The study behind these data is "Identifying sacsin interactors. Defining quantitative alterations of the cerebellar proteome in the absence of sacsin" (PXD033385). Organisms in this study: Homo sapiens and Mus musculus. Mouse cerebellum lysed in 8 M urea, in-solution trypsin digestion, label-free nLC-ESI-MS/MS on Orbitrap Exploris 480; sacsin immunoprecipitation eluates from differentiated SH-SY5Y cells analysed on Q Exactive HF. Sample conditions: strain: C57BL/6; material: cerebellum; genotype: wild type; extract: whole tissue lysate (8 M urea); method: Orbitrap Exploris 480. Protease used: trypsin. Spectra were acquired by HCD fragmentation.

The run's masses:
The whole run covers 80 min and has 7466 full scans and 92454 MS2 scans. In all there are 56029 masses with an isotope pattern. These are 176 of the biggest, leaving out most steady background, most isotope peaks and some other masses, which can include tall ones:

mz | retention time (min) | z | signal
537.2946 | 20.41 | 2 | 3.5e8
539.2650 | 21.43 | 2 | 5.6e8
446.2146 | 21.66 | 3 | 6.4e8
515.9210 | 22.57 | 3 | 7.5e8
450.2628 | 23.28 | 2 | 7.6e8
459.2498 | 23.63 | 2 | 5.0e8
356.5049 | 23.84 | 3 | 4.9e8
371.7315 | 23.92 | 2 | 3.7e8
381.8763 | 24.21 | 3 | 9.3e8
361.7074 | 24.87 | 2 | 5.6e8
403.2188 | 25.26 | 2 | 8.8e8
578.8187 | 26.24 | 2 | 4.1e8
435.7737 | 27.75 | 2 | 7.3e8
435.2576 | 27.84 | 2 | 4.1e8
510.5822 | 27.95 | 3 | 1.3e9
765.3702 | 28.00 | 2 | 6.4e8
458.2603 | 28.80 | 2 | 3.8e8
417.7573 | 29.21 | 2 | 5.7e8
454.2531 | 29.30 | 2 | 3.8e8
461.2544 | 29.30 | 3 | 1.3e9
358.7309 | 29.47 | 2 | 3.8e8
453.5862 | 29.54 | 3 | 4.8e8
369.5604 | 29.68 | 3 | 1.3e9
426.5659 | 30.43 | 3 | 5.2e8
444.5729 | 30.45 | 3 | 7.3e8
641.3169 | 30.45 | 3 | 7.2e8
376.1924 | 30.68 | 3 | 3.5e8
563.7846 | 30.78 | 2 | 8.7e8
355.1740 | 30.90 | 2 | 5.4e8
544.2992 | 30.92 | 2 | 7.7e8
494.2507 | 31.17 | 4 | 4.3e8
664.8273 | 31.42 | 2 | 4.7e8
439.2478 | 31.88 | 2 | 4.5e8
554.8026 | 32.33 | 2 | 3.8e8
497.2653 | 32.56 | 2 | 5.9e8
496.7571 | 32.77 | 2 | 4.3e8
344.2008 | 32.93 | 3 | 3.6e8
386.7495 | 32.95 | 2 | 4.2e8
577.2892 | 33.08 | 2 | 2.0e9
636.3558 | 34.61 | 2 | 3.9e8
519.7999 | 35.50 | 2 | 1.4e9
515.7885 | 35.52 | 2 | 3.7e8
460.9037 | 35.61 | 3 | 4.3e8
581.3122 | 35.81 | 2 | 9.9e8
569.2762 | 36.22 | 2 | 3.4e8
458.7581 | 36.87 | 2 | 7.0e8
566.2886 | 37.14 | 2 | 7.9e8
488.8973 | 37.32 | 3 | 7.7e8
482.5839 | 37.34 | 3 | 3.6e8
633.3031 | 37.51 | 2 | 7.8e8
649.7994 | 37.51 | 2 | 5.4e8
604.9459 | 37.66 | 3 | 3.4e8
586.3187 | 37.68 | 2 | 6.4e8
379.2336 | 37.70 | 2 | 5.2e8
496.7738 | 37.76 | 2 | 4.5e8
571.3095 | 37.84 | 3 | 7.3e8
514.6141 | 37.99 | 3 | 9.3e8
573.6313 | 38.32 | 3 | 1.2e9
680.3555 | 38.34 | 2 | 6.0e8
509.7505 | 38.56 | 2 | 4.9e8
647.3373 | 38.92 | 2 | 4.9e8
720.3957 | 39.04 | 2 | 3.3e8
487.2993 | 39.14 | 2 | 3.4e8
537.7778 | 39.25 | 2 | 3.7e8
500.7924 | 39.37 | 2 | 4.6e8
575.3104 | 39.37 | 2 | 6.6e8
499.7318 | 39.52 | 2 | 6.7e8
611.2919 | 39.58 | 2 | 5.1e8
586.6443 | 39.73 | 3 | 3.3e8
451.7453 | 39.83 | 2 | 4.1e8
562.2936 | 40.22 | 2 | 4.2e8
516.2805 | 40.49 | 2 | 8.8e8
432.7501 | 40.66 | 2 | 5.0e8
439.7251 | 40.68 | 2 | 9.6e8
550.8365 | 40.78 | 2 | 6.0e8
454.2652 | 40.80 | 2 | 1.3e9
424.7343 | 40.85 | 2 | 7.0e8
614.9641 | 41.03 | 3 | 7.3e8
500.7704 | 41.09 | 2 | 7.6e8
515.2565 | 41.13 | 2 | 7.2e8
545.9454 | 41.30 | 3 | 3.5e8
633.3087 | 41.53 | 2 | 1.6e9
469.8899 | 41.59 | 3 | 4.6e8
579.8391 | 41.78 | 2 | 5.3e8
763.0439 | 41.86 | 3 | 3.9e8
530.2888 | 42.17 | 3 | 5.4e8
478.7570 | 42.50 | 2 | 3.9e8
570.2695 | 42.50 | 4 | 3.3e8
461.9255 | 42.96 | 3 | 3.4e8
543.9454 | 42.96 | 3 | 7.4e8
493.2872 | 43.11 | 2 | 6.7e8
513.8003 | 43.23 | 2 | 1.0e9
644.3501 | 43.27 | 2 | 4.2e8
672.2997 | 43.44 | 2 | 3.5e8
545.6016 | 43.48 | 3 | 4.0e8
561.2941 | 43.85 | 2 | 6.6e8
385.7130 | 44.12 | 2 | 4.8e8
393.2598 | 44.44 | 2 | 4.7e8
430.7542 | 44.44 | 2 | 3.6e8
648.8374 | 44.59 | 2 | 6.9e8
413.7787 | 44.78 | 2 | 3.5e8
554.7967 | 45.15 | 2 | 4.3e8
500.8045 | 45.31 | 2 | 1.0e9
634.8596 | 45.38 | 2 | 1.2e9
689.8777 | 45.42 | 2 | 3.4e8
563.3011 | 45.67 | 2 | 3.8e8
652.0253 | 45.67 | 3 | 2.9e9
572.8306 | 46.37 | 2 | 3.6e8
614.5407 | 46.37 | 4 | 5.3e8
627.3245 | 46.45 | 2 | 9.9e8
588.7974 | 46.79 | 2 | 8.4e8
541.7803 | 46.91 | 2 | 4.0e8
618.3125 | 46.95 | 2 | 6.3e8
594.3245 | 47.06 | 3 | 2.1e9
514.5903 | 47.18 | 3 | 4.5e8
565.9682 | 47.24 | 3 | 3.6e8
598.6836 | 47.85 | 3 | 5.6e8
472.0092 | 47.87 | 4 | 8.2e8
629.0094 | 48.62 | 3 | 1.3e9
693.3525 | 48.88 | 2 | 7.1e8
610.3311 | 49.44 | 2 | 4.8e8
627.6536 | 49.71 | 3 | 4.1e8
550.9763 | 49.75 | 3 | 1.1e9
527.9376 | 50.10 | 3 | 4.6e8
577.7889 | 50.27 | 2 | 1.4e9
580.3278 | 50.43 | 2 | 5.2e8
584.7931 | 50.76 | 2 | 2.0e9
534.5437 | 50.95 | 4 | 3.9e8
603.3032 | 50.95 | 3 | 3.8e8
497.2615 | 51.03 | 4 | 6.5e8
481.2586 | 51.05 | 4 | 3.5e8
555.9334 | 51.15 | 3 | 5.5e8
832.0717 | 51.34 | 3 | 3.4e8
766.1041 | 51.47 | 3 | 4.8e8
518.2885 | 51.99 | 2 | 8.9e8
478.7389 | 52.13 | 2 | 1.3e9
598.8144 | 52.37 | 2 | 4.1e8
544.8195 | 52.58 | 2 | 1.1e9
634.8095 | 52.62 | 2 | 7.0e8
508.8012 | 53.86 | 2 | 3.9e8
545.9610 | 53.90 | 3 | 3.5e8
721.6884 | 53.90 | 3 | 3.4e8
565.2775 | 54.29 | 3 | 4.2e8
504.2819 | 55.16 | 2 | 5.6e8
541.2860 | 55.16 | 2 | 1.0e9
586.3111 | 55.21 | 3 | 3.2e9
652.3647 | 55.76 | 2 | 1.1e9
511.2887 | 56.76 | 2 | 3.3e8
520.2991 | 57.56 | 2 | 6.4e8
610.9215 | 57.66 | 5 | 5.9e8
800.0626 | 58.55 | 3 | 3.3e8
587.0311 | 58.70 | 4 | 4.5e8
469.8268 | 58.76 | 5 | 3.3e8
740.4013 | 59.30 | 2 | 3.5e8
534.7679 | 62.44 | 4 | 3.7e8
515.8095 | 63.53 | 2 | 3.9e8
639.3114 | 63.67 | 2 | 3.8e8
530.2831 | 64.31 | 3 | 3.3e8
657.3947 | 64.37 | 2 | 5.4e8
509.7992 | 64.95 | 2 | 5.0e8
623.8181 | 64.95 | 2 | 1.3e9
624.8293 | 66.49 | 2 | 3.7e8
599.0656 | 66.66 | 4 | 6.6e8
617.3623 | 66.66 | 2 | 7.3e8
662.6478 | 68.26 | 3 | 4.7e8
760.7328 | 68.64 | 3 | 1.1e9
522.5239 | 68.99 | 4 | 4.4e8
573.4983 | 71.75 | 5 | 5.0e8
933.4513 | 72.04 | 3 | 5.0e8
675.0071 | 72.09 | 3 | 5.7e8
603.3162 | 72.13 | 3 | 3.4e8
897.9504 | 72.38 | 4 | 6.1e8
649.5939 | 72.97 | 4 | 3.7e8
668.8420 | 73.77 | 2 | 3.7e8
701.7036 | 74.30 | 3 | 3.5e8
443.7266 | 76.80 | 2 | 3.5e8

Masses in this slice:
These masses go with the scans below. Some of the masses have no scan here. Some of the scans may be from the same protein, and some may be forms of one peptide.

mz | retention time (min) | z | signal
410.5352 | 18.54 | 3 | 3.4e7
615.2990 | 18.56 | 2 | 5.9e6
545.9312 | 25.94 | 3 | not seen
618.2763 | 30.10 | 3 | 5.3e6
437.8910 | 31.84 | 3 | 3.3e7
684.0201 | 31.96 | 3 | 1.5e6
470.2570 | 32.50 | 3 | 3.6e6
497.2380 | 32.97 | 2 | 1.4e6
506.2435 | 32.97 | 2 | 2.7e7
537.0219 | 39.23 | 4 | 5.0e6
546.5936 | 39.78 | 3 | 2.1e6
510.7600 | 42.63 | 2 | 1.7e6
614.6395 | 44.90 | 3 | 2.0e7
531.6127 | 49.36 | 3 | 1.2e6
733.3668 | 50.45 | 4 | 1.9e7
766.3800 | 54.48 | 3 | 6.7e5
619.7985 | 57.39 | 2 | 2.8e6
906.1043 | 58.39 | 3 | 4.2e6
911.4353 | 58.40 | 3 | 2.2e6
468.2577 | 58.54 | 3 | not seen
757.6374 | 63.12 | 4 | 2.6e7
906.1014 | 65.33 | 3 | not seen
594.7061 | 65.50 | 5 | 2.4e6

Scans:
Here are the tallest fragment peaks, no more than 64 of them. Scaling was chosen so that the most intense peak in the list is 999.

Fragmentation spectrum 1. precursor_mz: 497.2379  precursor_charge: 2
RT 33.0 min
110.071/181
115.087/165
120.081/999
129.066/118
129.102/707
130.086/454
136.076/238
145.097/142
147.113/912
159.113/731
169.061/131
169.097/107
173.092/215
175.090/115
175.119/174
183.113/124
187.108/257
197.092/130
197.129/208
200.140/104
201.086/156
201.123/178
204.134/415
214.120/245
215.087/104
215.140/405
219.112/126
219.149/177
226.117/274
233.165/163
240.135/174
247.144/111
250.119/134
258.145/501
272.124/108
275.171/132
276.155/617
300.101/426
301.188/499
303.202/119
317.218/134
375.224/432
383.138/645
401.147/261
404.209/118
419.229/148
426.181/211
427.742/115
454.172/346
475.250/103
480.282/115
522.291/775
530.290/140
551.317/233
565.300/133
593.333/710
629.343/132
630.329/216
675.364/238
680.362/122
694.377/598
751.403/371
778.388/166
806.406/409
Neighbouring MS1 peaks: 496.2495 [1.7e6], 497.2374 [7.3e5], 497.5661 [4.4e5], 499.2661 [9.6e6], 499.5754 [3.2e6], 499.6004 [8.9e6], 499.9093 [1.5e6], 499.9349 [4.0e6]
First choice: (pyro)-EGMTAFVEK
Conf.: 75%
Source protein: Enoyl-CoA hydratase, mitochondrial (Echs1, Q8BH95), if the peptide is right
Annotated peaks: immonium F (120.081), y1-H2O (129.102), y1-NH3 (130.086), int TA-CO (145.097), y1 (147.113), b2 (169.061), int TA (173.092), int AF (219.112), int FV-CO (219.149), int FV (247.144), y2-H2O (258.145), y2 (276.155), b3 (300.101), y3 (375.224), b4-H2O (383.138), b4 (401.147), y7-H2O++ (404.209), int TAFV (419.229), b5-H2O (454.172), y4 (522.291), y5 (593.333), y6 (694.377)

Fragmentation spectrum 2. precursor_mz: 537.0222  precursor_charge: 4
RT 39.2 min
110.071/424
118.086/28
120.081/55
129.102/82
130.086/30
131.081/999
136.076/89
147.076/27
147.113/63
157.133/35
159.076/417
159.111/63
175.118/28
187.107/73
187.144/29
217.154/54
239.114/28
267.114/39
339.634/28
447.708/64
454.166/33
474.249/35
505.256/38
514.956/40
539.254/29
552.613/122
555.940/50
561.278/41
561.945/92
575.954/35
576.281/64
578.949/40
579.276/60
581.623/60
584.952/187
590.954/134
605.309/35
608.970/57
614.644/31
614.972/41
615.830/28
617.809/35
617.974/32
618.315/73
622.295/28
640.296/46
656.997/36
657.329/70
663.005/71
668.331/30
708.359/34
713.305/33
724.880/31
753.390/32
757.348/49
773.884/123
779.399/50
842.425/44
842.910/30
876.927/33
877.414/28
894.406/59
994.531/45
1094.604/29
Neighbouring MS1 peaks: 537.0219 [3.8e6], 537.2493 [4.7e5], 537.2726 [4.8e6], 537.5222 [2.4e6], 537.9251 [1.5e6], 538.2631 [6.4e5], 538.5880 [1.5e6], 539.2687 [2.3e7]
First choice: SASSLNHTILAGVHSNDHSVV
Conf.: 90%
Source protein: Lysophosphatidic acid receptor 1 (Lpar1, P61793)
Annotated peaks: immonium H (110.071), y1 (118.086), a2 (131.081), b2 (159.076), int SV-CO (159.111), int SV (187.107), y2 (217.154), int HT (239.114), y8++ (447.708), int HSND (454.166), y12++ (617.809), y19+++ (663.005), y14++ (724.880), y7 (757.348), y8 (894.406)

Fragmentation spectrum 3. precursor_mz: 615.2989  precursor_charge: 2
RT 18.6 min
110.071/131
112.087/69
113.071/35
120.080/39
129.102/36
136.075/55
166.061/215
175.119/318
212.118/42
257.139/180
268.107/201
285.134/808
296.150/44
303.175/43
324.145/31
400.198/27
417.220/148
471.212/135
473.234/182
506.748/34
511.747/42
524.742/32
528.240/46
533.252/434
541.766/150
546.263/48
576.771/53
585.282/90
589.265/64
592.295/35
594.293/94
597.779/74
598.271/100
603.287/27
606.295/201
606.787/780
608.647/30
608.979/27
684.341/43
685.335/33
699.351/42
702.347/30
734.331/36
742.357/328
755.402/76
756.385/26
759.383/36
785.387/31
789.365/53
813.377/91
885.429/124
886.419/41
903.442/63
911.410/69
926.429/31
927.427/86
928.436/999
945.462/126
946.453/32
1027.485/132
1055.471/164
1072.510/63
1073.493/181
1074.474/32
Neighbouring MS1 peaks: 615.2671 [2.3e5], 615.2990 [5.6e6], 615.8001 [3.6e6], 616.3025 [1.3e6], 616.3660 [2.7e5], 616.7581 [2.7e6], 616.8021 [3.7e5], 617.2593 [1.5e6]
First choice: FHWGRENQR
Conf.: 99%
Source protein: Carbonic anhydrase-related protein (Ca8, P28651)
Annotated peaks: immonium H (110.071), immonium R-NH3 (112.087), immonium F (120.080), y1 (175.119), a2 (257.139), b2 (285.134), int HW-CO (296.150), y2 (303.175), int HW (324.145), y3-NH3 (400.198), y3 (417.220), b3 (471.212), y7++ (473.234), b4 (528.240), y8-NH3++ (533.252), y8++ (541.766), y4 (546.263), precursor-H2O++ (606.295), precursor-NH3++ (606.787), b5 (684.341), y5-NH3 (685.335), y6-NH3 (742.357), y6 (759.383), a6 (785.387), b6 (813.377), b7 (927.427), y7-NH3 (928.436), y7 (945.462), a8 (1027.485), b8 (1055.471)

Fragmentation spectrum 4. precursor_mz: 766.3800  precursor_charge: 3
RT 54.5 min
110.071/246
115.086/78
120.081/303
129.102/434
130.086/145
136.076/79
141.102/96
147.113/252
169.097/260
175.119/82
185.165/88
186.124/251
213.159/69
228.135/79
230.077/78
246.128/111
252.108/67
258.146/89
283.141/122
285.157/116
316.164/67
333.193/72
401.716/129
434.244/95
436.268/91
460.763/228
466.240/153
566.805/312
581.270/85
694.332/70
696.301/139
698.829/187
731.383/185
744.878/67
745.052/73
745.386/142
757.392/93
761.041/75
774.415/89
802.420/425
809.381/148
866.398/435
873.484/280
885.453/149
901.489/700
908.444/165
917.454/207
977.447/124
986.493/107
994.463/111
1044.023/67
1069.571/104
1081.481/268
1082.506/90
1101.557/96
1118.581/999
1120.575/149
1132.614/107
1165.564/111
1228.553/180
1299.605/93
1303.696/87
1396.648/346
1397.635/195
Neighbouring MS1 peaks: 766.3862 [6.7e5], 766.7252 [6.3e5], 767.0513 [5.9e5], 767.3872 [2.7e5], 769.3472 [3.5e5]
First choice: QRPYSVAVPAFSQGLDDYGAR
Conf.: 99%
Source protein: BAR/IMD domain-containing adapter protein 2 (Baiap2, Q8BKX1)
Annotated peaks: immonium F (120.081), immonium Y (136.076), y1 (175.119), int SVA (258.146), int PAF (316.164), b7++ (401.716), y4 (466.240), y5 (581.270), y6 (696.301), y13++ (698.829), b6 (731.383), b14++ (744.878), b7 (802.420), y7 (809.381), y8 (866.398), b8 (901.489), y9-NH3 (977.447), y9 (994.463), b10 (1069.571), y10 (1081.481), y11 (1228.553), y12 (1299.605), b12 (1303.696), y13 (1396.648)

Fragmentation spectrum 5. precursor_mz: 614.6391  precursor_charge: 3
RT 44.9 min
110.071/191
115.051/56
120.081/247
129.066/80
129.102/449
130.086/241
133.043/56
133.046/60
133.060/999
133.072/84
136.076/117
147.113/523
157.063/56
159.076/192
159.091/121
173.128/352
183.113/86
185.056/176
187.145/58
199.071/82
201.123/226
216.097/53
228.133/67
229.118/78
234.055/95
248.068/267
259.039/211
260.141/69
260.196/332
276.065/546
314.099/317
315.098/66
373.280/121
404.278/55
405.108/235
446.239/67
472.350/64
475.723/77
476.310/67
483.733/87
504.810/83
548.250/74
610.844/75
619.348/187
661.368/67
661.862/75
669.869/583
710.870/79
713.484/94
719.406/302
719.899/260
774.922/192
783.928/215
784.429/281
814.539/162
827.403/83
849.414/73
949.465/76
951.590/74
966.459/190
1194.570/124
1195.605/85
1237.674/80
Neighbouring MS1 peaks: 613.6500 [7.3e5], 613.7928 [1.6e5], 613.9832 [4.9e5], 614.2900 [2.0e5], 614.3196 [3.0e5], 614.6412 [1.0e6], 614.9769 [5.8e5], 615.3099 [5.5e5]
First choice: DC(cam)EVTNDGHTIQVILK
Conf.: 99%
Source protein: Carbonic anhydrase-related protein (Ca8, P28651)
Annotated peaks: immonium H (110.071), y1-H2O (129.102), y1-NH3 (130.086), immonium C(cam) (133.043), y1 (147.113), int VT-CO (173.128), int VT-H2O (183.113), y3++ (187.145), int VT (201.123), int TN (216.097), int QV (228.133), int EV (229.118), a2 (248.068), y2 (260.196), b2 (276.065), y3 (373.280), b3 (405.108), y4 (472.350), y8++ (476.310), y9++ (504.810), y11++ (619.348), y12-NH3++ (661.368), y12++ (669.869), y6 (713.484), y13++ (719.406), y14-H2O++ (774.922), y14++ (783.928), y14++ 13C (784.429), y7 (814.539), y8 (951.590), y11 (1237.674)

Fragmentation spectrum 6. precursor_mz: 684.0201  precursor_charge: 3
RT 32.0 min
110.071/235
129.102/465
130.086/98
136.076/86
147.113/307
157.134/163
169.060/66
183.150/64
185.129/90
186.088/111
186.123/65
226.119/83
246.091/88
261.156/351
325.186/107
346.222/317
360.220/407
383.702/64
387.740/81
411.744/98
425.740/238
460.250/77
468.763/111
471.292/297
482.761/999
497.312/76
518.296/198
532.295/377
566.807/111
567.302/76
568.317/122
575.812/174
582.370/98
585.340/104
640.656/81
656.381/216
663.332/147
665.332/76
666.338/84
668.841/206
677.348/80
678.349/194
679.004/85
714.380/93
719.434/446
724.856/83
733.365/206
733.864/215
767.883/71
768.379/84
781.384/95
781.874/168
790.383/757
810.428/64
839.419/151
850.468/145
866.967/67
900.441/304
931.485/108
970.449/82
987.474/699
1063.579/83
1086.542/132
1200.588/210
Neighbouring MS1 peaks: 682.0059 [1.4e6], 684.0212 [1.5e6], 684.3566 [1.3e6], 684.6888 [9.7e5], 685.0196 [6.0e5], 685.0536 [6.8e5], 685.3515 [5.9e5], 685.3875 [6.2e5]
First choice: ALLRQHMNVSGEENPLNK
Conf.: 99%
Source protein: Aminopeptidase B (Rnpep, Q8VCT3)
Annotated peaks: immonium H (110.071), y1-H2O (129.102), y1-NH3 (130.086), y1 (147.113), a2 (157.134), b2 (185.129), int MN (246.091), y2 (261.156), int NPL (325.186), b6++ (360.220), b7++ (425.740), y4 (471.292), b8++ (482.761), b9++ (532.295), b10-H2O++ (566.807), b10-NH3++ (567.302), b10++ (575.812), b5 (582.370), y5 (585.340), b12++ (668.841), precursor-NH3+++ (678.349), y6 (714.380), b6 (719.434), b13-NH3++ (724.856), b13++ (733.365), b13++ 13C (733.864), b14-H2O++ (781.384), b14-NH3++ (781.874), b14++ (790.383), b7 (850.468), y8 (900.441), y9-NH3 (970.449), y9 (987.474), b9 (1063.579), y10 (1086.542), y11 (1200.588)

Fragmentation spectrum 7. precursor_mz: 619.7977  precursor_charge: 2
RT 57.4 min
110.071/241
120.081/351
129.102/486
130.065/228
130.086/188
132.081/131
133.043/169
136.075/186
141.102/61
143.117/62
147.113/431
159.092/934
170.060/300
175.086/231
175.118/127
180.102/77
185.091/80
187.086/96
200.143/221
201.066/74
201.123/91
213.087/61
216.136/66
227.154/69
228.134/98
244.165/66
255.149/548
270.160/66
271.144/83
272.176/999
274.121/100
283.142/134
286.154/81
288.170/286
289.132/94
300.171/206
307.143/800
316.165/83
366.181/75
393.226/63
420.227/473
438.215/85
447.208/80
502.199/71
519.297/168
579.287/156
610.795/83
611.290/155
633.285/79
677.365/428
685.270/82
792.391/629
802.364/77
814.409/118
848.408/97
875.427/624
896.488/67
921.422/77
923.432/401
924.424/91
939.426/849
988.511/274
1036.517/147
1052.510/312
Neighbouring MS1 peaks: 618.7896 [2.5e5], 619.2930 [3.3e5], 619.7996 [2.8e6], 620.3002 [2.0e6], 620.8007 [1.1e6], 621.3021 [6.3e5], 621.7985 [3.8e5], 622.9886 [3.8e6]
First choice: WLM(ox)DGTVLC(cam)K
Conf.: 99%
Source protein: Transgelin-3 (Tagln3, Q9R1Q8)
Annotated peaks: y1-H2O (129.102), y1-NH3 (130.086), immonium C(cam) (133.043), y1 (147.113), immonium W (159.092), int TV (201.123), a2 (272.176), int LC(cam) (274.121), y2-H2O (289.132), b2 (300.171), y2 (307.143), y3 (420.227), b3 (447.208), y4 (519.297), precursor-H2O++ (610.795), precursor-NH3++ (611.290), y6 (677.365), y7 (792.391), y8-CH4SO (875.427), y8-H2O (921.422), y8 (939.426), y9-CH4SO (988.511), y9 (1052.510)

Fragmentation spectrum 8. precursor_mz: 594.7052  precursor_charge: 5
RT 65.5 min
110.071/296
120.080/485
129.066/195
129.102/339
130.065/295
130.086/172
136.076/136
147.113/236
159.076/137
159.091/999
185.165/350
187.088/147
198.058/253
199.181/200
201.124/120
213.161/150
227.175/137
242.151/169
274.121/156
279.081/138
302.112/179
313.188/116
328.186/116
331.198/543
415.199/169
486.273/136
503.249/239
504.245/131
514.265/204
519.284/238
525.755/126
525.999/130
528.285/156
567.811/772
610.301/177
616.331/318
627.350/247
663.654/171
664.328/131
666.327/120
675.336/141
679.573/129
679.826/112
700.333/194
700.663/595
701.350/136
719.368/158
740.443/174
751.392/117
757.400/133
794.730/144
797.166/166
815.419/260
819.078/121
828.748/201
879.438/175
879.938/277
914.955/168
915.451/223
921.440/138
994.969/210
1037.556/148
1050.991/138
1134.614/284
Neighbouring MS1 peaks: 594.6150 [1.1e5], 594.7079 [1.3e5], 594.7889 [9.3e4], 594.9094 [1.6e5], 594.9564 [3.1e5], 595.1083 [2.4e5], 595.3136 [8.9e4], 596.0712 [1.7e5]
First choice: LVDWIILQC(cam)AEDIEHPPPGRAHFQK
Conf.: 99%
Source protein: Transgelin-3 (Tagln3, Q9R1Q8)
Annotated peaks: immonium H (110.071), immonium F (120.080), y1-H2O (129.102), y1-NH3 (130.086), y1 (147.113), immonium W (159.091), a2 (185.165), int II-CO (199.181), b2 (213.161), int II (227.175), int LQ (242.151), int DW (302.112), b3 (328.186), int DWI (415.199), a4 (486.273), b4 (514.265), y9++ (519.284), y10++ (567.811), y16+++ (610.301), int PPGRAH (616.331), b5 (627.350), y17+++ (663.654), b6 (740.443), y13++ (757.400), y15++ (879.438), y15++ 13C (879.938), y16++ (914.955), y16++ 13C (915.451), y17++ (994.969), y9 (1037.556), y10 (1134.614)

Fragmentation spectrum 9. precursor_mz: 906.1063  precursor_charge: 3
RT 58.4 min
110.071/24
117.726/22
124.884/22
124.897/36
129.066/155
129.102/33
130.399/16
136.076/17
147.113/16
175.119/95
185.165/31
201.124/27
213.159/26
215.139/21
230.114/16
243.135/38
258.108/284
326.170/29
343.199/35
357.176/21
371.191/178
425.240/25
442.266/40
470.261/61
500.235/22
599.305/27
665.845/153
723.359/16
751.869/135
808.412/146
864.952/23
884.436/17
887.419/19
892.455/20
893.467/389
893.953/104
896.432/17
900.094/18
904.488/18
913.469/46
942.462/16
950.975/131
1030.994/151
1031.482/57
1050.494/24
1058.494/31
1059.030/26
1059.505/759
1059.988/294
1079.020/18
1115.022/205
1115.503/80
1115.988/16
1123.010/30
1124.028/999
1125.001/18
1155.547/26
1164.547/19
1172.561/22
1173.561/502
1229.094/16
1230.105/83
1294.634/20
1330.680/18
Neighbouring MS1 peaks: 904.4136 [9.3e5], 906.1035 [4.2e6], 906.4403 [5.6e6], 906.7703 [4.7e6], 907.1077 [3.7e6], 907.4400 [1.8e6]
First choice: GAELVEGC(cam)DGILGDNFRPTQPLSDR
Conf.: 99%
Source protein: Carbonic anhydrase-related protein (Ca8, P28651)
Annotated peaks: b2 (129.066), y1 (175.119), int LV-CO (185.165), int LS (201.124), int LV (213.159), int EL-CO (215.139), a3 (230.114), int EL (243.135), b3 (258.108), a4 (343.199), b4 (371.191), a5 (442.266), b5 (470.261), b6 (599.305), y11++ (665.845), y12++ (723.359), y13++ (751.869), y14++ (808.412), y15++ (864.952), y16++ (893.467), precursor-H2O+++ (900.094), y8 (913.469), y17-NH3++ (942.462), y17++ (950.975), y18++ (1030.994), y19-H2O++ (1050.494), y19++ (1059.505), y20-H2O++ (1115.022), y20-NH3++ (1115.503), y20++ (1124.028), y21-H2O++ (1164.547), y21++ (1173.561), y22++ (1230.105), y23++ (1294.634), y11 (1330.680)

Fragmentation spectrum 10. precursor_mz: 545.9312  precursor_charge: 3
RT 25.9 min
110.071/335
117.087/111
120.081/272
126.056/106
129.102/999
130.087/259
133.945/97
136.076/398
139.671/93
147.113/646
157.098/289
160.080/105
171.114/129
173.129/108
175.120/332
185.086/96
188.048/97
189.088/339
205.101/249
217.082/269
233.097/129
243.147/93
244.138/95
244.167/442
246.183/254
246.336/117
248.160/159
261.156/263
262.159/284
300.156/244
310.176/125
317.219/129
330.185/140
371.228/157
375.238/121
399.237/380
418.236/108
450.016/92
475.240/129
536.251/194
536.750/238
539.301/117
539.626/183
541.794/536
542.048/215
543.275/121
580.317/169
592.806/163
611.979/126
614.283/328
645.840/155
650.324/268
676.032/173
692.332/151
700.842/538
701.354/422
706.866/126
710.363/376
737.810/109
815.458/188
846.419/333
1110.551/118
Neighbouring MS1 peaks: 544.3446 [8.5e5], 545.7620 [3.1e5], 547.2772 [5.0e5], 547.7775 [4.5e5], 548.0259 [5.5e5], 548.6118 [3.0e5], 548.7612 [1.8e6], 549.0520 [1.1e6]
First choice: SEEMHRLTENVYK
Conf.: 99%
Source protein: BAR/IMD domain-containing adapter protein 2 (Baiap2, Q8BKX1)
Annotated peaks: immonium H (110.071), y1-H2O (129.102), y1-NH3 (130.087), immonium Y (136.076), y1 (147.113), a2 (189.088), b2 (217.082), y2 (310.176), y9++ (580.317), b10++ (614.283), y10++ (645.840), y11-H2O++ (701.354), y11++ (710.363)

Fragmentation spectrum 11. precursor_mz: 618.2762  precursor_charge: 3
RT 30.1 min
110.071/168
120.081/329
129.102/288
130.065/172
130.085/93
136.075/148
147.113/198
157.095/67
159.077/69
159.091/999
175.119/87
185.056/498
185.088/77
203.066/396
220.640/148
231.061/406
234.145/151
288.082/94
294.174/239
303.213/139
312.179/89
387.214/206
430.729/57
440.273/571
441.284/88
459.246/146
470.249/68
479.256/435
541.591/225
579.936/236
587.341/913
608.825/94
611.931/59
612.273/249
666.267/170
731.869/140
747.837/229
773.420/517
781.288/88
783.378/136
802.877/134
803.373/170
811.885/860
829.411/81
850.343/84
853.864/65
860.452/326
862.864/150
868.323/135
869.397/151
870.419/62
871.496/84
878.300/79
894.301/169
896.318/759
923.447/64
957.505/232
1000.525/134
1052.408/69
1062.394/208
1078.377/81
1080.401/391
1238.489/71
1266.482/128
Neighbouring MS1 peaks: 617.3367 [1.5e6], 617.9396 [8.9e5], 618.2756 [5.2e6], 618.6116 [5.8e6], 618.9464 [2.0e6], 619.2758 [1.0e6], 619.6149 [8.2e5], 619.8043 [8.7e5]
First choice: DDGCYRGEPSWFHRK
Conf.: 99%
Source protein: Transgelin-3 (Tagln3, Q9R1Q8)
Annotated peaks: immonium H (110.071), immonium F (120.081), y1-H2O (129.102), y1-NH3 (130.085), immonium Y (136.075), y1 (147.113), immonium W (159.091), a2 (203.066), y3++ (220.640), b2 (231.061), b3 (288.082), y4++ (294.174), y2 (303.213), y5++ (387.214), y6++ (430.729), y3 (440.273), y7-H2O++ (470.249), y7++ (479.256), y13+++ (541.591), y14+++ (579.936), y4 (587.341), precursor-H2O+++ (612.273), y11++ (731.869), y5 (773.420), y12++ (783.378), y13-H2O++ (802.877), y13-NH3++ (803.373), y13++ (811.885), b14++ (853.864), y6 (860.452), a8 (868.323), y14++ (869.397), b8 (896.318), y7 (957.505), a10 (1052.408), b10-H2O (1062.394), b10 (1080.401), a11 (1238.489), b11 (1266.482)

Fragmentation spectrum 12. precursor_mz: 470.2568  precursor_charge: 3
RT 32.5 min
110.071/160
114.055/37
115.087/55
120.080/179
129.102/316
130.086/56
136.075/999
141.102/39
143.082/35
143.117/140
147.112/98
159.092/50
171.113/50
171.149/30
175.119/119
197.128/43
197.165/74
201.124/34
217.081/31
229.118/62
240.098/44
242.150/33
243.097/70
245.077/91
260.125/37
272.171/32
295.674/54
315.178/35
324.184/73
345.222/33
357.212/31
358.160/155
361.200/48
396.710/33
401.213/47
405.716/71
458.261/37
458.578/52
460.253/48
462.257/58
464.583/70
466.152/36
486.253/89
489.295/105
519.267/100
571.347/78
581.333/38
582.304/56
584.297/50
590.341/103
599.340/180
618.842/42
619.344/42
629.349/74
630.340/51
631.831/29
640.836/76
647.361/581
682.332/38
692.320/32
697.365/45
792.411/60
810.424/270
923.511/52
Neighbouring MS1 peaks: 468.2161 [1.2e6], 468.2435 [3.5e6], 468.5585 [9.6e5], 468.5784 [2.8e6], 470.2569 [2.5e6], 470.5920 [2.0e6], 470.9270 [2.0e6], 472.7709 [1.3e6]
First choice: KLDELYGTWRK
Conf.: 99%
Source protein: Large ribosomal subunit protein uL4 (Rpl4, Q9D8E6)
Annotated peaks: y1-H2O (129.102), y1-NH3 (130.086), immonium Y (136.075), y1 (147.112), immonium W (159.092), int LD-CO (201.124), int DE-CO (217.081), int LD (229.118), int DE (245.077), y4++ (295.674), y5-H2O++ (315.178), y5++ (324.184), b3 (357.212), int LDE (358.160), y6-H2O++ (396.710), b7-H2O++ (401.213), y6++ (405.716), a4 (458.261), y7++ (462.257), precursor-NH3+++ (464.583), b4 (486.253), y3 (489.295), a5 (571.347), b5-H2O (581.333), y9++ (584.297), y4 (590.341), b5 (599.340), y5-H2O (629.349), y5-NH3 (630.340), b10++ (631.831), y10++ (640.836), y5 (647.361), y6-H2O (792.411), y6 (810.424), y7 (923.511)

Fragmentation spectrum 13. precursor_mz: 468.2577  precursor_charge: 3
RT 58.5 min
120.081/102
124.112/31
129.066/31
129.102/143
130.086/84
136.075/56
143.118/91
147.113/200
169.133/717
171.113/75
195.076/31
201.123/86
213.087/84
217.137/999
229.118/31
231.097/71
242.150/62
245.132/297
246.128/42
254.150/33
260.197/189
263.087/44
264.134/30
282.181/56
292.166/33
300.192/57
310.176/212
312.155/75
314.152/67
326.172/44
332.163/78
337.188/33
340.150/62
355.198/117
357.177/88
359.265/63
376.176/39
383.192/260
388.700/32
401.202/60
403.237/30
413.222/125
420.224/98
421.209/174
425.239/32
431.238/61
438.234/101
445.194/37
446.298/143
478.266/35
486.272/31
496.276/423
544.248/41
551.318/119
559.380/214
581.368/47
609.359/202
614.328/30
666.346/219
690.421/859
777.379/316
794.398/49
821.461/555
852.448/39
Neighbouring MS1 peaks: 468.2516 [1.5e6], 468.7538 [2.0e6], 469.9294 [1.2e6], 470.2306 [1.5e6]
First choice: AVT(-h2o)EILQDIQYK
Conf.: 45%
Close rivals: AVTE(-h2o)ILQDIQYK (confidence 20%)
The fragments leave the site open.
Source protein: Carbonic anhydrase-related protein (Ca8, P28651), if the peptide is right
Annotated peaks, assuming the first: y1-H2O (129.102), y1-NH3 (130.086), immonium Y (136.075), a2 (143.118), y1 (147.113), b2 (171.113), b3 (254.150), y2-H2O (292.166), y2 (310.176), int VT(-h2o)E (312.155), int T(-h2o)EI (326.172), a4 (355.198), int LQD (357.177), b4 (383.192), y6-H2O++ (388.700), y3-H2O (420.224), y3-NH3 (421.209), int VT(-h2o)EI (425.239), y3 (438.234), b5-H2O (478.266), b5 (496.276), y4 (551.318), a6 (581.368), b6 (609.359), y5 (666.346), y6-NH3 (777.379), y6 (794.398), b8 (852.448)

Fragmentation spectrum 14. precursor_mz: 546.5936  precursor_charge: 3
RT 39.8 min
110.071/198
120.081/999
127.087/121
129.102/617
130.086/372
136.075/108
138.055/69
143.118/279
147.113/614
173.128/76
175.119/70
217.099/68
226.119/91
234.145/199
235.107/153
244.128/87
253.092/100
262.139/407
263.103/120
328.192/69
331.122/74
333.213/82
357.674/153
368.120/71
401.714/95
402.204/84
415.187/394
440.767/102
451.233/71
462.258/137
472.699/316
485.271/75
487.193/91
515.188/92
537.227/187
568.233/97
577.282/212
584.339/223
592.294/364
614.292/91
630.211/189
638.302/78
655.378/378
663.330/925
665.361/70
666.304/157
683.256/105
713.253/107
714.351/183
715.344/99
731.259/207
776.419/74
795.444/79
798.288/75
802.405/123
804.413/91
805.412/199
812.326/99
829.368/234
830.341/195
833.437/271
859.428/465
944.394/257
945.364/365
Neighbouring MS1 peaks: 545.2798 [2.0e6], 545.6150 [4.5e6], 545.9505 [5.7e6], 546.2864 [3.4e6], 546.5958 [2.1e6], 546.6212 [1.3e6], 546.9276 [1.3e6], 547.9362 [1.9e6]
First choice: SMR(me)GGYIGSTYFER
Conf.: 35%
Close rivals: C(cam)REENSMRLDLSK (confidence 10%)
The fragments do not clearly separate these candidates.
Source protein: NEDD8-conjugating enzyme Ubc12 (Ube2m, P61082), if the peptide is right
Annotated peaks, assuming the first: immonium F (120.081), immonium Y (136.075), y1 (175.119), y3++ (226.119), y3 (451.233), y4 (614.292), b6 (666.304), y5 (715.344)

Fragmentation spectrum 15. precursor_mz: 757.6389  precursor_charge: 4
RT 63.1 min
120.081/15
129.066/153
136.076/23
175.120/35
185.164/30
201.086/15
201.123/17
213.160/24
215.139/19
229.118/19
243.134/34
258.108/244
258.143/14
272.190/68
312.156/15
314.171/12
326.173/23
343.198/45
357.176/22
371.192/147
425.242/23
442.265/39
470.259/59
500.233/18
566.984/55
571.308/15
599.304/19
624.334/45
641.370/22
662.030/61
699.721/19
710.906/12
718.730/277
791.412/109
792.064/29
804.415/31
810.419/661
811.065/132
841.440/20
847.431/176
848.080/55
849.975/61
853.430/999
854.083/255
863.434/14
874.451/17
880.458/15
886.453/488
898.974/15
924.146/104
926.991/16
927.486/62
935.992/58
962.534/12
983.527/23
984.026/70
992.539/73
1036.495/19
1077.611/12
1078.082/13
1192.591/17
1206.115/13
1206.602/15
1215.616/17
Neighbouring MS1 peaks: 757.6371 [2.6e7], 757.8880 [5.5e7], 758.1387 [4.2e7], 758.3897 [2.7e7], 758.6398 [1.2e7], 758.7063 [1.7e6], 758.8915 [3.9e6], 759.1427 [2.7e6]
Against scan 9, the neutral mass is about 311.23 Da heavier. Recurring here: that scan's b2, b3, b4, b5, b6 and y1.
First choice: GAELVEGCDGILGDNFRPTQPLSDRVIR
Conf.: 99%
Source protein: Carbonic anhydrase-related protein (Ca8, P28651)
Annotated peaks: immonium F (120.081), b2 (129.066), y1 (175.120), int LV-CO (185.164), int AE (201.086), int LS (201.123), int LV (213.160), int EL-CO (215.139), int VE (229.118), int EL (243.134), b3 (258.108), y4++ (272.190), int AEL (314.171), a4 (343.198), b4 (371.192), a5 (442.265), b5 (470.259), y14+++ (566.984), a6 (571.308), b6 (599.304), y16+++ (624.334), y11++ (641.370), y17+++ (662.030), y18+++ (699.721), y12-NH3++ (710.906), y19+++ (718.730), y21+++ (791.412), y22+++ (810.419), y14++ (849.975), y23+++ (853.430), y24+++ (886.453), y15-NH3++ (898.974), y25+++ (924.146), y16-H2O++ (926.991), y16-NH3++ (927.486), y16++ (935.992), y17-H2O++ (983.527), y17-NH3++ (984.026), y17++ (992.539), y22-H2O++ (1206.115), y22-NH3++ (1206.602)

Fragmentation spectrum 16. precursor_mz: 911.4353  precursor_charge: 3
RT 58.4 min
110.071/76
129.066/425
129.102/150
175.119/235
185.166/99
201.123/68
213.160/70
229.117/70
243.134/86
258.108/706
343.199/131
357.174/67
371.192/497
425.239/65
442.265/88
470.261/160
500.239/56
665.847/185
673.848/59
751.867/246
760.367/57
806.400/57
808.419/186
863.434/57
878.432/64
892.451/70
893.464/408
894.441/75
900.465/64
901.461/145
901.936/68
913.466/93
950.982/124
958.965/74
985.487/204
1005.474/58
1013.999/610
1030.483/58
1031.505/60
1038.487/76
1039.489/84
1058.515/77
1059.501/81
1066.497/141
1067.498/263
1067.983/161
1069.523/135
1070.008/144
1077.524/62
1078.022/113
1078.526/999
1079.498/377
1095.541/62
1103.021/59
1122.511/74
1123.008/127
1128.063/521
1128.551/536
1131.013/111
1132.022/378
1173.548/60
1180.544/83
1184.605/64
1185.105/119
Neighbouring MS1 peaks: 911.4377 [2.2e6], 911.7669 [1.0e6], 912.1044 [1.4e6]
First choice: no reliable match

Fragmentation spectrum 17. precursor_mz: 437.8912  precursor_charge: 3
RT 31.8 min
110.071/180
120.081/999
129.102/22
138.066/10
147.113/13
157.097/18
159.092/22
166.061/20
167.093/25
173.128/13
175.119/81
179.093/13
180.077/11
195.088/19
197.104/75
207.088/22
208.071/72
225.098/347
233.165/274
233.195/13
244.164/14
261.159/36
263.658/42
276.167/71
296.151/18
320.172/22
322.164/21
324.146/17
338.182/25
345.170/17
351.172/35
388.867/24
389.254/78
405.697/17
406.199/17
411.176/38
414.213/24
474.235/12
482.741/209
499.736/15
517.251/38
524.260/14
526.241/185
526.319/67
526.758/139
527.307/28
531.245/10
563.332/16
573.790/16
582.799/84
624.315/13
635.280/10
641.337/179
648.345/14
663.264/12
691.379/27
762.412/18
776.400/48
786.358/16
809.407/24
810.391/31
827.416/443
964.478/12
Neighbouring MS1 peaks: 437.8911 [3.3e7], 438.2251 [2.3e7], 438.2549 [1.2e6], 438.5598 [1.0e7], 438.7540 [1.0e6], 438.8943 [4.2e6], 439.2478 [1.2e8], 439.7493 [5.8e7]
First choice: FLSHWDHITR
Conf.: 99%
Source protein: Enoyl-CoA hydratase, mitochondrial (Echs1, Q8BH95)
Annotated peaks: immonium H (110.071), immonium F (120.081), immonium W (159.092), y1 (175.119), int SH-CO (197.104), int SH-H2O (207.088), int SH (225.098), a2 (233.165), b2 (261.159), y4++ (263.658), y2 (276.167), int HW-CO (296.151), int LSH-H2O (320.172), y7+++ (322.164), int HW (324.146), int LSH (338.182), y8+++ (351.172), y9+++ (388.867), y3 (389.254), y6-NH3++ (405.697), y6-NH3++ 13C (406.199), int SHW (411.176), y6++ (414.213), y7++ (482.741), y8-H2O++ (517.251), int LSHW (524.260), y9-H2O++ (573.790), y9++ (582.799), y5-NH3 (624.315), y5 (641.337), b6 (786.358), y6-H2O (809.407), y6-NH3 (810.391), y6 (827.416), y7 (964.478)

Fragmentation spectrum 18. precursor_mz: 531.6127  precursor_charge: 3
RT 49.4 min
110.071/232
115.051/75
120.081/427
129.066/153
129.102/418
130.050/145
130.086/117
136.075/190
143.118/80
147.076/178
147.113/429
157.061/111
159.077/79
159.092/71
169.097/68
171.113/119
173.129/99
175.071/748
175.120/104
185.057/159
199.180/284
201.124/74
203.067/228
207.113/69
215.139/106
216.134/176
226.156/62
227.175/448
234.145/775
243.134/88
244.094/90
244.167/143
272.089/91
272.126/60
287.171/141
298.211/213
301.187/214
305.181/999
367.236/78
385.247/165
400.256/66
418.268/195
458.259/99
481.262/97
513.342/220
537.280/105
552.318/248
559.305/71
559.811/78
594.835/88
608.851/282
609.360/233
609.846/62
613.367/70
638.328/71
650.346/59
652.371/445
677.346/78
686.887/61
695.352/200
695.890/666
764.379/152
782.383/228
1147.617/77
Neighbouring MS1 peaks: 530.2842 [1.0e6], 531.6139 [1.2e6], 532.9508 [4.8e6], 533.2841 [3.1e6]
First choice: DSSSLGRFEITVGPK
Conf.: 98%
Source protein: AP-3 complex subunit mu-2 (Ap3m2, Q8R2R9)
Annotated peaks: immonium F (120.081), y1-H2O (129.102), y1-NH3 (130.086), y1 (147.113), a2 (175.071), b2-H2O (185.057), b2 (203.067), y2-H2O (226.156), y2 (244.167), b3-H2O (272.089), y3 (301.187), y4 (400.256), y10++ (552.318), y11++ (608.851), y12++ (652.371), y13-H2O++ (686.887), y13++ (695.890)

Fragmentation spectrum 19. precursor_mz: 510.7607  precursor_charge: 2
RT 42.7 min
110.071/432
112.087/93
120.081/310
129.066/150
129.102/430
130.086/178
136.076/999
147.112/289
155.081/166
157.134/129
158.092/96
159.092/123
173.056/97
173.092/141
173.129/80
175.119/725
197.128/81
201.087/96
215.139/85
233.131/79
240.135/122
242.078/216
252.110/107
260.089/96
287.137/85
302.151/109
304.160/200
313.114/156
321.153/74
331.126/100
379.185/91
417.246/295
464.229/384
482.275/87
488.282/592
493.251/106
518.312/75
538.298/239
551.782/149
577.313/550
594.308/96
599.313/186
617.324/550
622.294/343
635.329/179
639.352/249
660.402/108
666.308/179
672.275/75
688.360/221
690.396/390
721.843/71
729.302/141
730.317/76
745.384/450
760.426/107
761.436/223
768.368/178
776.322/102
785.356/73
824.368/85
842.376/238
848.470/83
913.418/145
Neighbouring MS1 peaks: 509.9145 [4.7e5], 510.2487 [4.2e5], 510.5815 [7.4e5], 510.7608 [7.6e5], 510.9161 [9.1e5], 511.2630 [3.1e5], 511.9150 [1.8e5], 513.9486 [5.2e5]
First choice: DGSALISAMR
Conf.: 99%
Source protein: Oligophrenin-1 (Ophn1, Q99J31)
Annotated peaks: immonium R-NH3 (112.087), y1-NH3 (158.092), b2 (173.056), y1 (175.119), b3-H2O (242.078), b3 (260.089), b4-H2O (313.114), b4 (331.126), y4 (464.229), y5 (577.313), y6 (690.396), y7 (761.436), y8 (848.470)

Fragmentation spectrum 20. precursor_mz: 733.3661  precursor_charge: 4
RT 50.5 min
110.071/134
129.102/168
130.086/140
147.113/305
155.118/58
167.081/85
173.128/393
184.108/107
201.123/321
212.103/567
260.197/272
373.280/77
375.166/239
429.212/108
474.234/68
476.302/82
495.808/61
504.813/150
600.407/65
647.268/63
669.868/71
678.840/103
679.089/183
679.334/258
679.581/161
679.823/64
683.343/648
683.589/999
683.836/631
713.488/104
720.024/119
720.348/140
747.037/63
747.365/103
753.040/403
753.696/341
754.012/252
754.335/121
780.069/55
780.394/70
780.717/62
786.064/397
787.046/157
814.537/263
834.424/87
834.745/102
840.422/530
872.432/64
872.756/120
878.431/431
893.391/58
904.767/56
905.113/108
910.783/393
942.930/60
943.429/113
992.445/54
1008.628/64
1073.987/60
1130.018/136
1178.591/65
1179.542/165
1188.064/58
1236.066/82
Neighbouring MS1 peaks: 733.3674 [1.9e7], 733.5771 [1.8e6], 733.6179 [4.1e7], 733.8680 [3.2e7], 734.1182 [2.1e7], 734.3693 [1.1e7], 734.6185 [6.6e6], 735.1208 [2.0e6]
Compared with scan 5, this peptide measures about 1088.54 Da heavier. Recurring here: that scan's y1, y2, y3, y6, y7, y8++, y9++ and y12++.
First choice: LSPNYVVC(cam)RDC(cam)EVTNDGHTIQVILK
Conf.: 99%
Source protein: Carbonic anhydrase-related protein (Ca8, P28651)
Annotated peaks: immonium H (110.071), y1-H2O (129.102), y1-NH3 (130.086), y1 (147.113), a2 (173.128), int PN-CO (184.108), b2 (201.123), int PN (212.103), y2 (260.197), y3 (373.280), int PNY (375.166), int PNYV (474.234), y8++ (476.302), y9-H2O++ (495.808), y9++ (504.813), y5 (600.407), y12++ (669.868), y23++++ (683.343), y23++++ 13C (683.589), y23++++ 13C2 (683.836), y6 (713.488), y19+++ (753.040), y20+++ (786.064), y7 (814.537), y21+++ (840.422), y22+++ (878.431), y23+++ (910.783), y9 (1008.628), y20++ (1178.591)

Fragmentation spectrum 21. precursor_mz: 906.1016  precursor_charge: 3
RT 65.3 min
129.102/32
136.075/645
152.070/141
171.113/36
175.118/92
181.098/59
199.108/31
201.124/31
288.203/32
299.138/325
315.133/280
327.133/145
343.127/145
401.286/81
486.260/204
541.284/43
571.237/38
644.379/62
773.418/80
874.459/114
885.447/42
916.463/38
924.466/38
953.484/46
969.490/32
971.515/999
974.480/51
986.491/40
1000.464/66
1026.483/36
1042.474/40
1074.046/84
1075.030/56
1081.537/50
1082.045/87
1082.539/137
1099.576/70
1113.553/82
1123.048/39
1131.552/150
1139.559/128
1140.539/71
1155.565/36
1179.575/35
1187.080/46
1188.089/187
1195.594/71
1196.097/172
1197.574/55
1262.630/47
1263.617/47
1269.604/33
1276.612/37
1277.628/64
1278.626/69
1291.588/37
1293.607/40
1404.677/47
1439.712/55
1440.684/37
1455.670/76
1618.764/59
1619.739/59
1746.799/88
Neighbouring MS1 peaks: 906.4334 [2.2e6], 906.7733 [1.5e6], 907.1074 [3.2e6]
First choice: YYLDSLDRIGAADYQ(deam)PTEQDILR
Conf.: 20%
Close rivals: YYLDSLDR(cit)IGAADYQPTEQDILR (confidence 5%)
The fragments leave the site open.
Source protein: Guanine nucleotide-binding protein G(o) subunit alpha (GNAO1, P09471, Homo sapiens), if the peptide is right
Annotated peaks, assuming the first: immonium Y (136.075), int IG (171.113), y1 (175.118), int PT-H2O (181.098), int PT (199.108), int SL (201.124), y2 (288.203), a2 (299.138), b2 (327.133), y3 (401.286), y8++ (486.260), int PTEQD (571.237), y5 (644.379), y6 (773.418), y7 (874.459), y8 (971.515), b8 (1026.483), y19++ (1081.537), y19++ 13C (1082.045), y9-H2O (1082.539), b9 (1139.559), b10-NH3 (1179.575), y21-NH3++ (1187.080), y21++ (1195.594), y21++ 13C (1196.097), y10 (1263.617)

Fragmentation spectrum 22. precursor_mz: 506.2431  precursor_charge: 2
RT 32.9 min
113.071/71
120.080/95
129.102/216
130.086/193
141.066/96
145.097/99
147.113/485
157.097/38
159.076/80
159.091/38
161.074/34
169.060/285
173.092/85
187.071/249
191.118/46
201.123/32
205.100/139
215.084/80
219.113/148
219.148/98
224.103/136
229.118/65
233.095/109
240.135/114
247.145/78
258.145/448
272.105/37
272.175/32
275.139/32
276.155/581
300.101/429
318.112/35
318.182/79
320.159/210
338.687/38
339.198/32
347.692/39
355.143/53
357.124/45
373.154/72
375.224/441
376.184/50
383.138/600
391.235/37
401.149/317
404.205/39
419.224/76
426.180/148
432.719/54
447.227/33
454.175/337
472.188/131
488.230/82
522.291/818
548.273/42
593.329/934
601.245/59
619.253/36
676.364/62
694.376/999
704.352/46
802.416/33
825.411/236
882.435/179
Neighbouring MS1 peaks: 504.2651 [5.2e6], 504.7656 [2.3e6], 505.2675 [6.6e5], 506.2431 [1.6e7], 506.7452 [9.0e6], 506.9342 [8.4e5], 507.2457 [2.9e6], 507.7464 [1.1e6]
First choice: EGMTAFVEK
Conf.: 99%
Source protein: Enoyl-CoA hydratase, mitochondrial (Echs1, Q8BH95)
Annotated peaks: immonium F (120.080), y1-H2O (129.102), y1-NH3 (130.086), int TA-CO (145.097), y1 (147.113), a2 (159.076), b2-H2O (169.060), int TA (173.092), b2 (187.071), int AF-CO (191.118), int VE-CO (201.123), int MT-CO (205.100), int MT-H2O (215.084), int AF (219.113), int FV-CO (219.148), int VE (229.118), int MT (233.095), int FV (247.145), y2-H2O (258.145), y2 (276.155), b3-H2O (300.101), b3 (318.112), int AFV (318.182), int TAF (320.159), y6-H2O++ (338.687), y6++ (347.692), y3 (375.224), int FVE (376.184), b4-H2O (401.149), y7-H2O++ (404.205), y8-H2O++ (432.719), b5-H2O (472.188), y4 (522.291), y5 (593.329), b6-H2O (619.253), y6-H2O (676.364), y6 (694.376), y7 (825.411), y8 (882.435)

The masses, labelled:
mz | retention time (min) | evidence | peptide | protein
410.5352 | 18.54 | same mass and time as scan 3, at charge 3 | FHWGRENQR | Ca8
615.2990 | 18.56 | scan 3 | FHWGRENQR | Ca8
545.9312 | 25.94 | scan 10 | SEEMHRLTENVYK | Baiap2
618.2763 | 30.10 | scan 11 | DDGCYRGEPSWFHRK | Tagln3
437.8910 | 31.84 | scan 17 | FLSHWDHITR | Echs1
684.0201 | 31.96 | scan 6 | ALLRQHMNVSGEENPLNK | Rnpep
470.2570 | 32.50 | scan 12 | KLDELYGTWRK | Rpl4
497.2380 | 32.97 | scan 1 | (pyro)-EGMTAFVEK (uncertain) | Echs1, if the peptide is right
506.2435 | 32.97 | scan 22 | EGMTAFVEK | Echs1
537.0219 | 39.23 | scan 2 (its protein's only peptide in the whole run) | SASSLNHTILAGVHSNDHSVV | Lpar1 (rests on one peptide)
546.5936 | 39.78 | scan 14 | SMR(me)GGYIGSTYFER (only a guess) | Ube2m, if the peptide is right
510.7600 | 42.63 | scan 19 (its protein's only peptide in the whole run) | DGSALISAMR | Ophn1 (rests on one peptide)
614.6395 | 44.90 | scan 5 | DC(cam)EVTNDGHTIQVILK | Ca8
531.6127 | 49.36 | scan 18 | DSSSLGRFEITVGPK | Ap3m2
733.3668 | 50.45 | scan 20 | LSPNYVVC(cam)RDC(cam)EVTNDGHTIQVILK | Ca8
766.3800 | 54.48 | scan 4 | QRPYSVAVPAFSQGLDDYGAR | Baiap2
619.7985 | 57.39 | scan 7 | WLM(ox)DGTVLC(cam)K | Tagln3
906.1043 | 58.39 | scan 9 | GAELVEGC(cam)DGILGDNFRPTQPLSDR | Ca8
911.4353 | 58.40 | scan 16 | unknown | -
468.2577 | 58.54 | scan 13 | AVT(-h2o)EILQDIQYK (only a guess) | Ca8, if the peptide is right
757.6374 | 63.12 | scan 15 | GAELVEGCDGILGDNFRPTQPLSDRVIR | Ca8
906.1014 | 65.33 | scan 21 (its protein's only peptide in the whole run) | YYLDSLDRIGAADYQ(deam)PTEQDILR (only a guess) | GNAO1, if the peptide is right (rests on one peptide)
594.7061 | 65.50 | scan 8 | LVDWIILQC(cam)AEDIEHPPPGRAHFQK | Tagln3

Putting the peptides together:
- Scans 3, 5, 9, 15 and 20: 5 peptides of Carbonic anhydrase-related protein (Ca8, P28651). These scans cover residues 71-95, 118-126 and 260-287 of its 291 residues. Scan 13 may belong here too.
- Scans 4 and 10: 2 peptides of BAR/IMD domain-containing adapter protein 2 (Baiap2, Q8BKX1). These scans cover residues 6-18 and 489-509 of its 535 residues.
- Scans 7, 8 and 11: 3 peptides of Transgelin-3 (Tagln3, Q9R1Q8). These scans cover residues 30-64 and 140-154 of its 199 residues.
- Scans 17 and 22: 2 peptides of Enoyl-CoA hydratase, mitochondrial (Echs1, Q8BH95). These scans cover residues 116-125 and 274-282 of its 290 residues. Scan 1 may belong here too.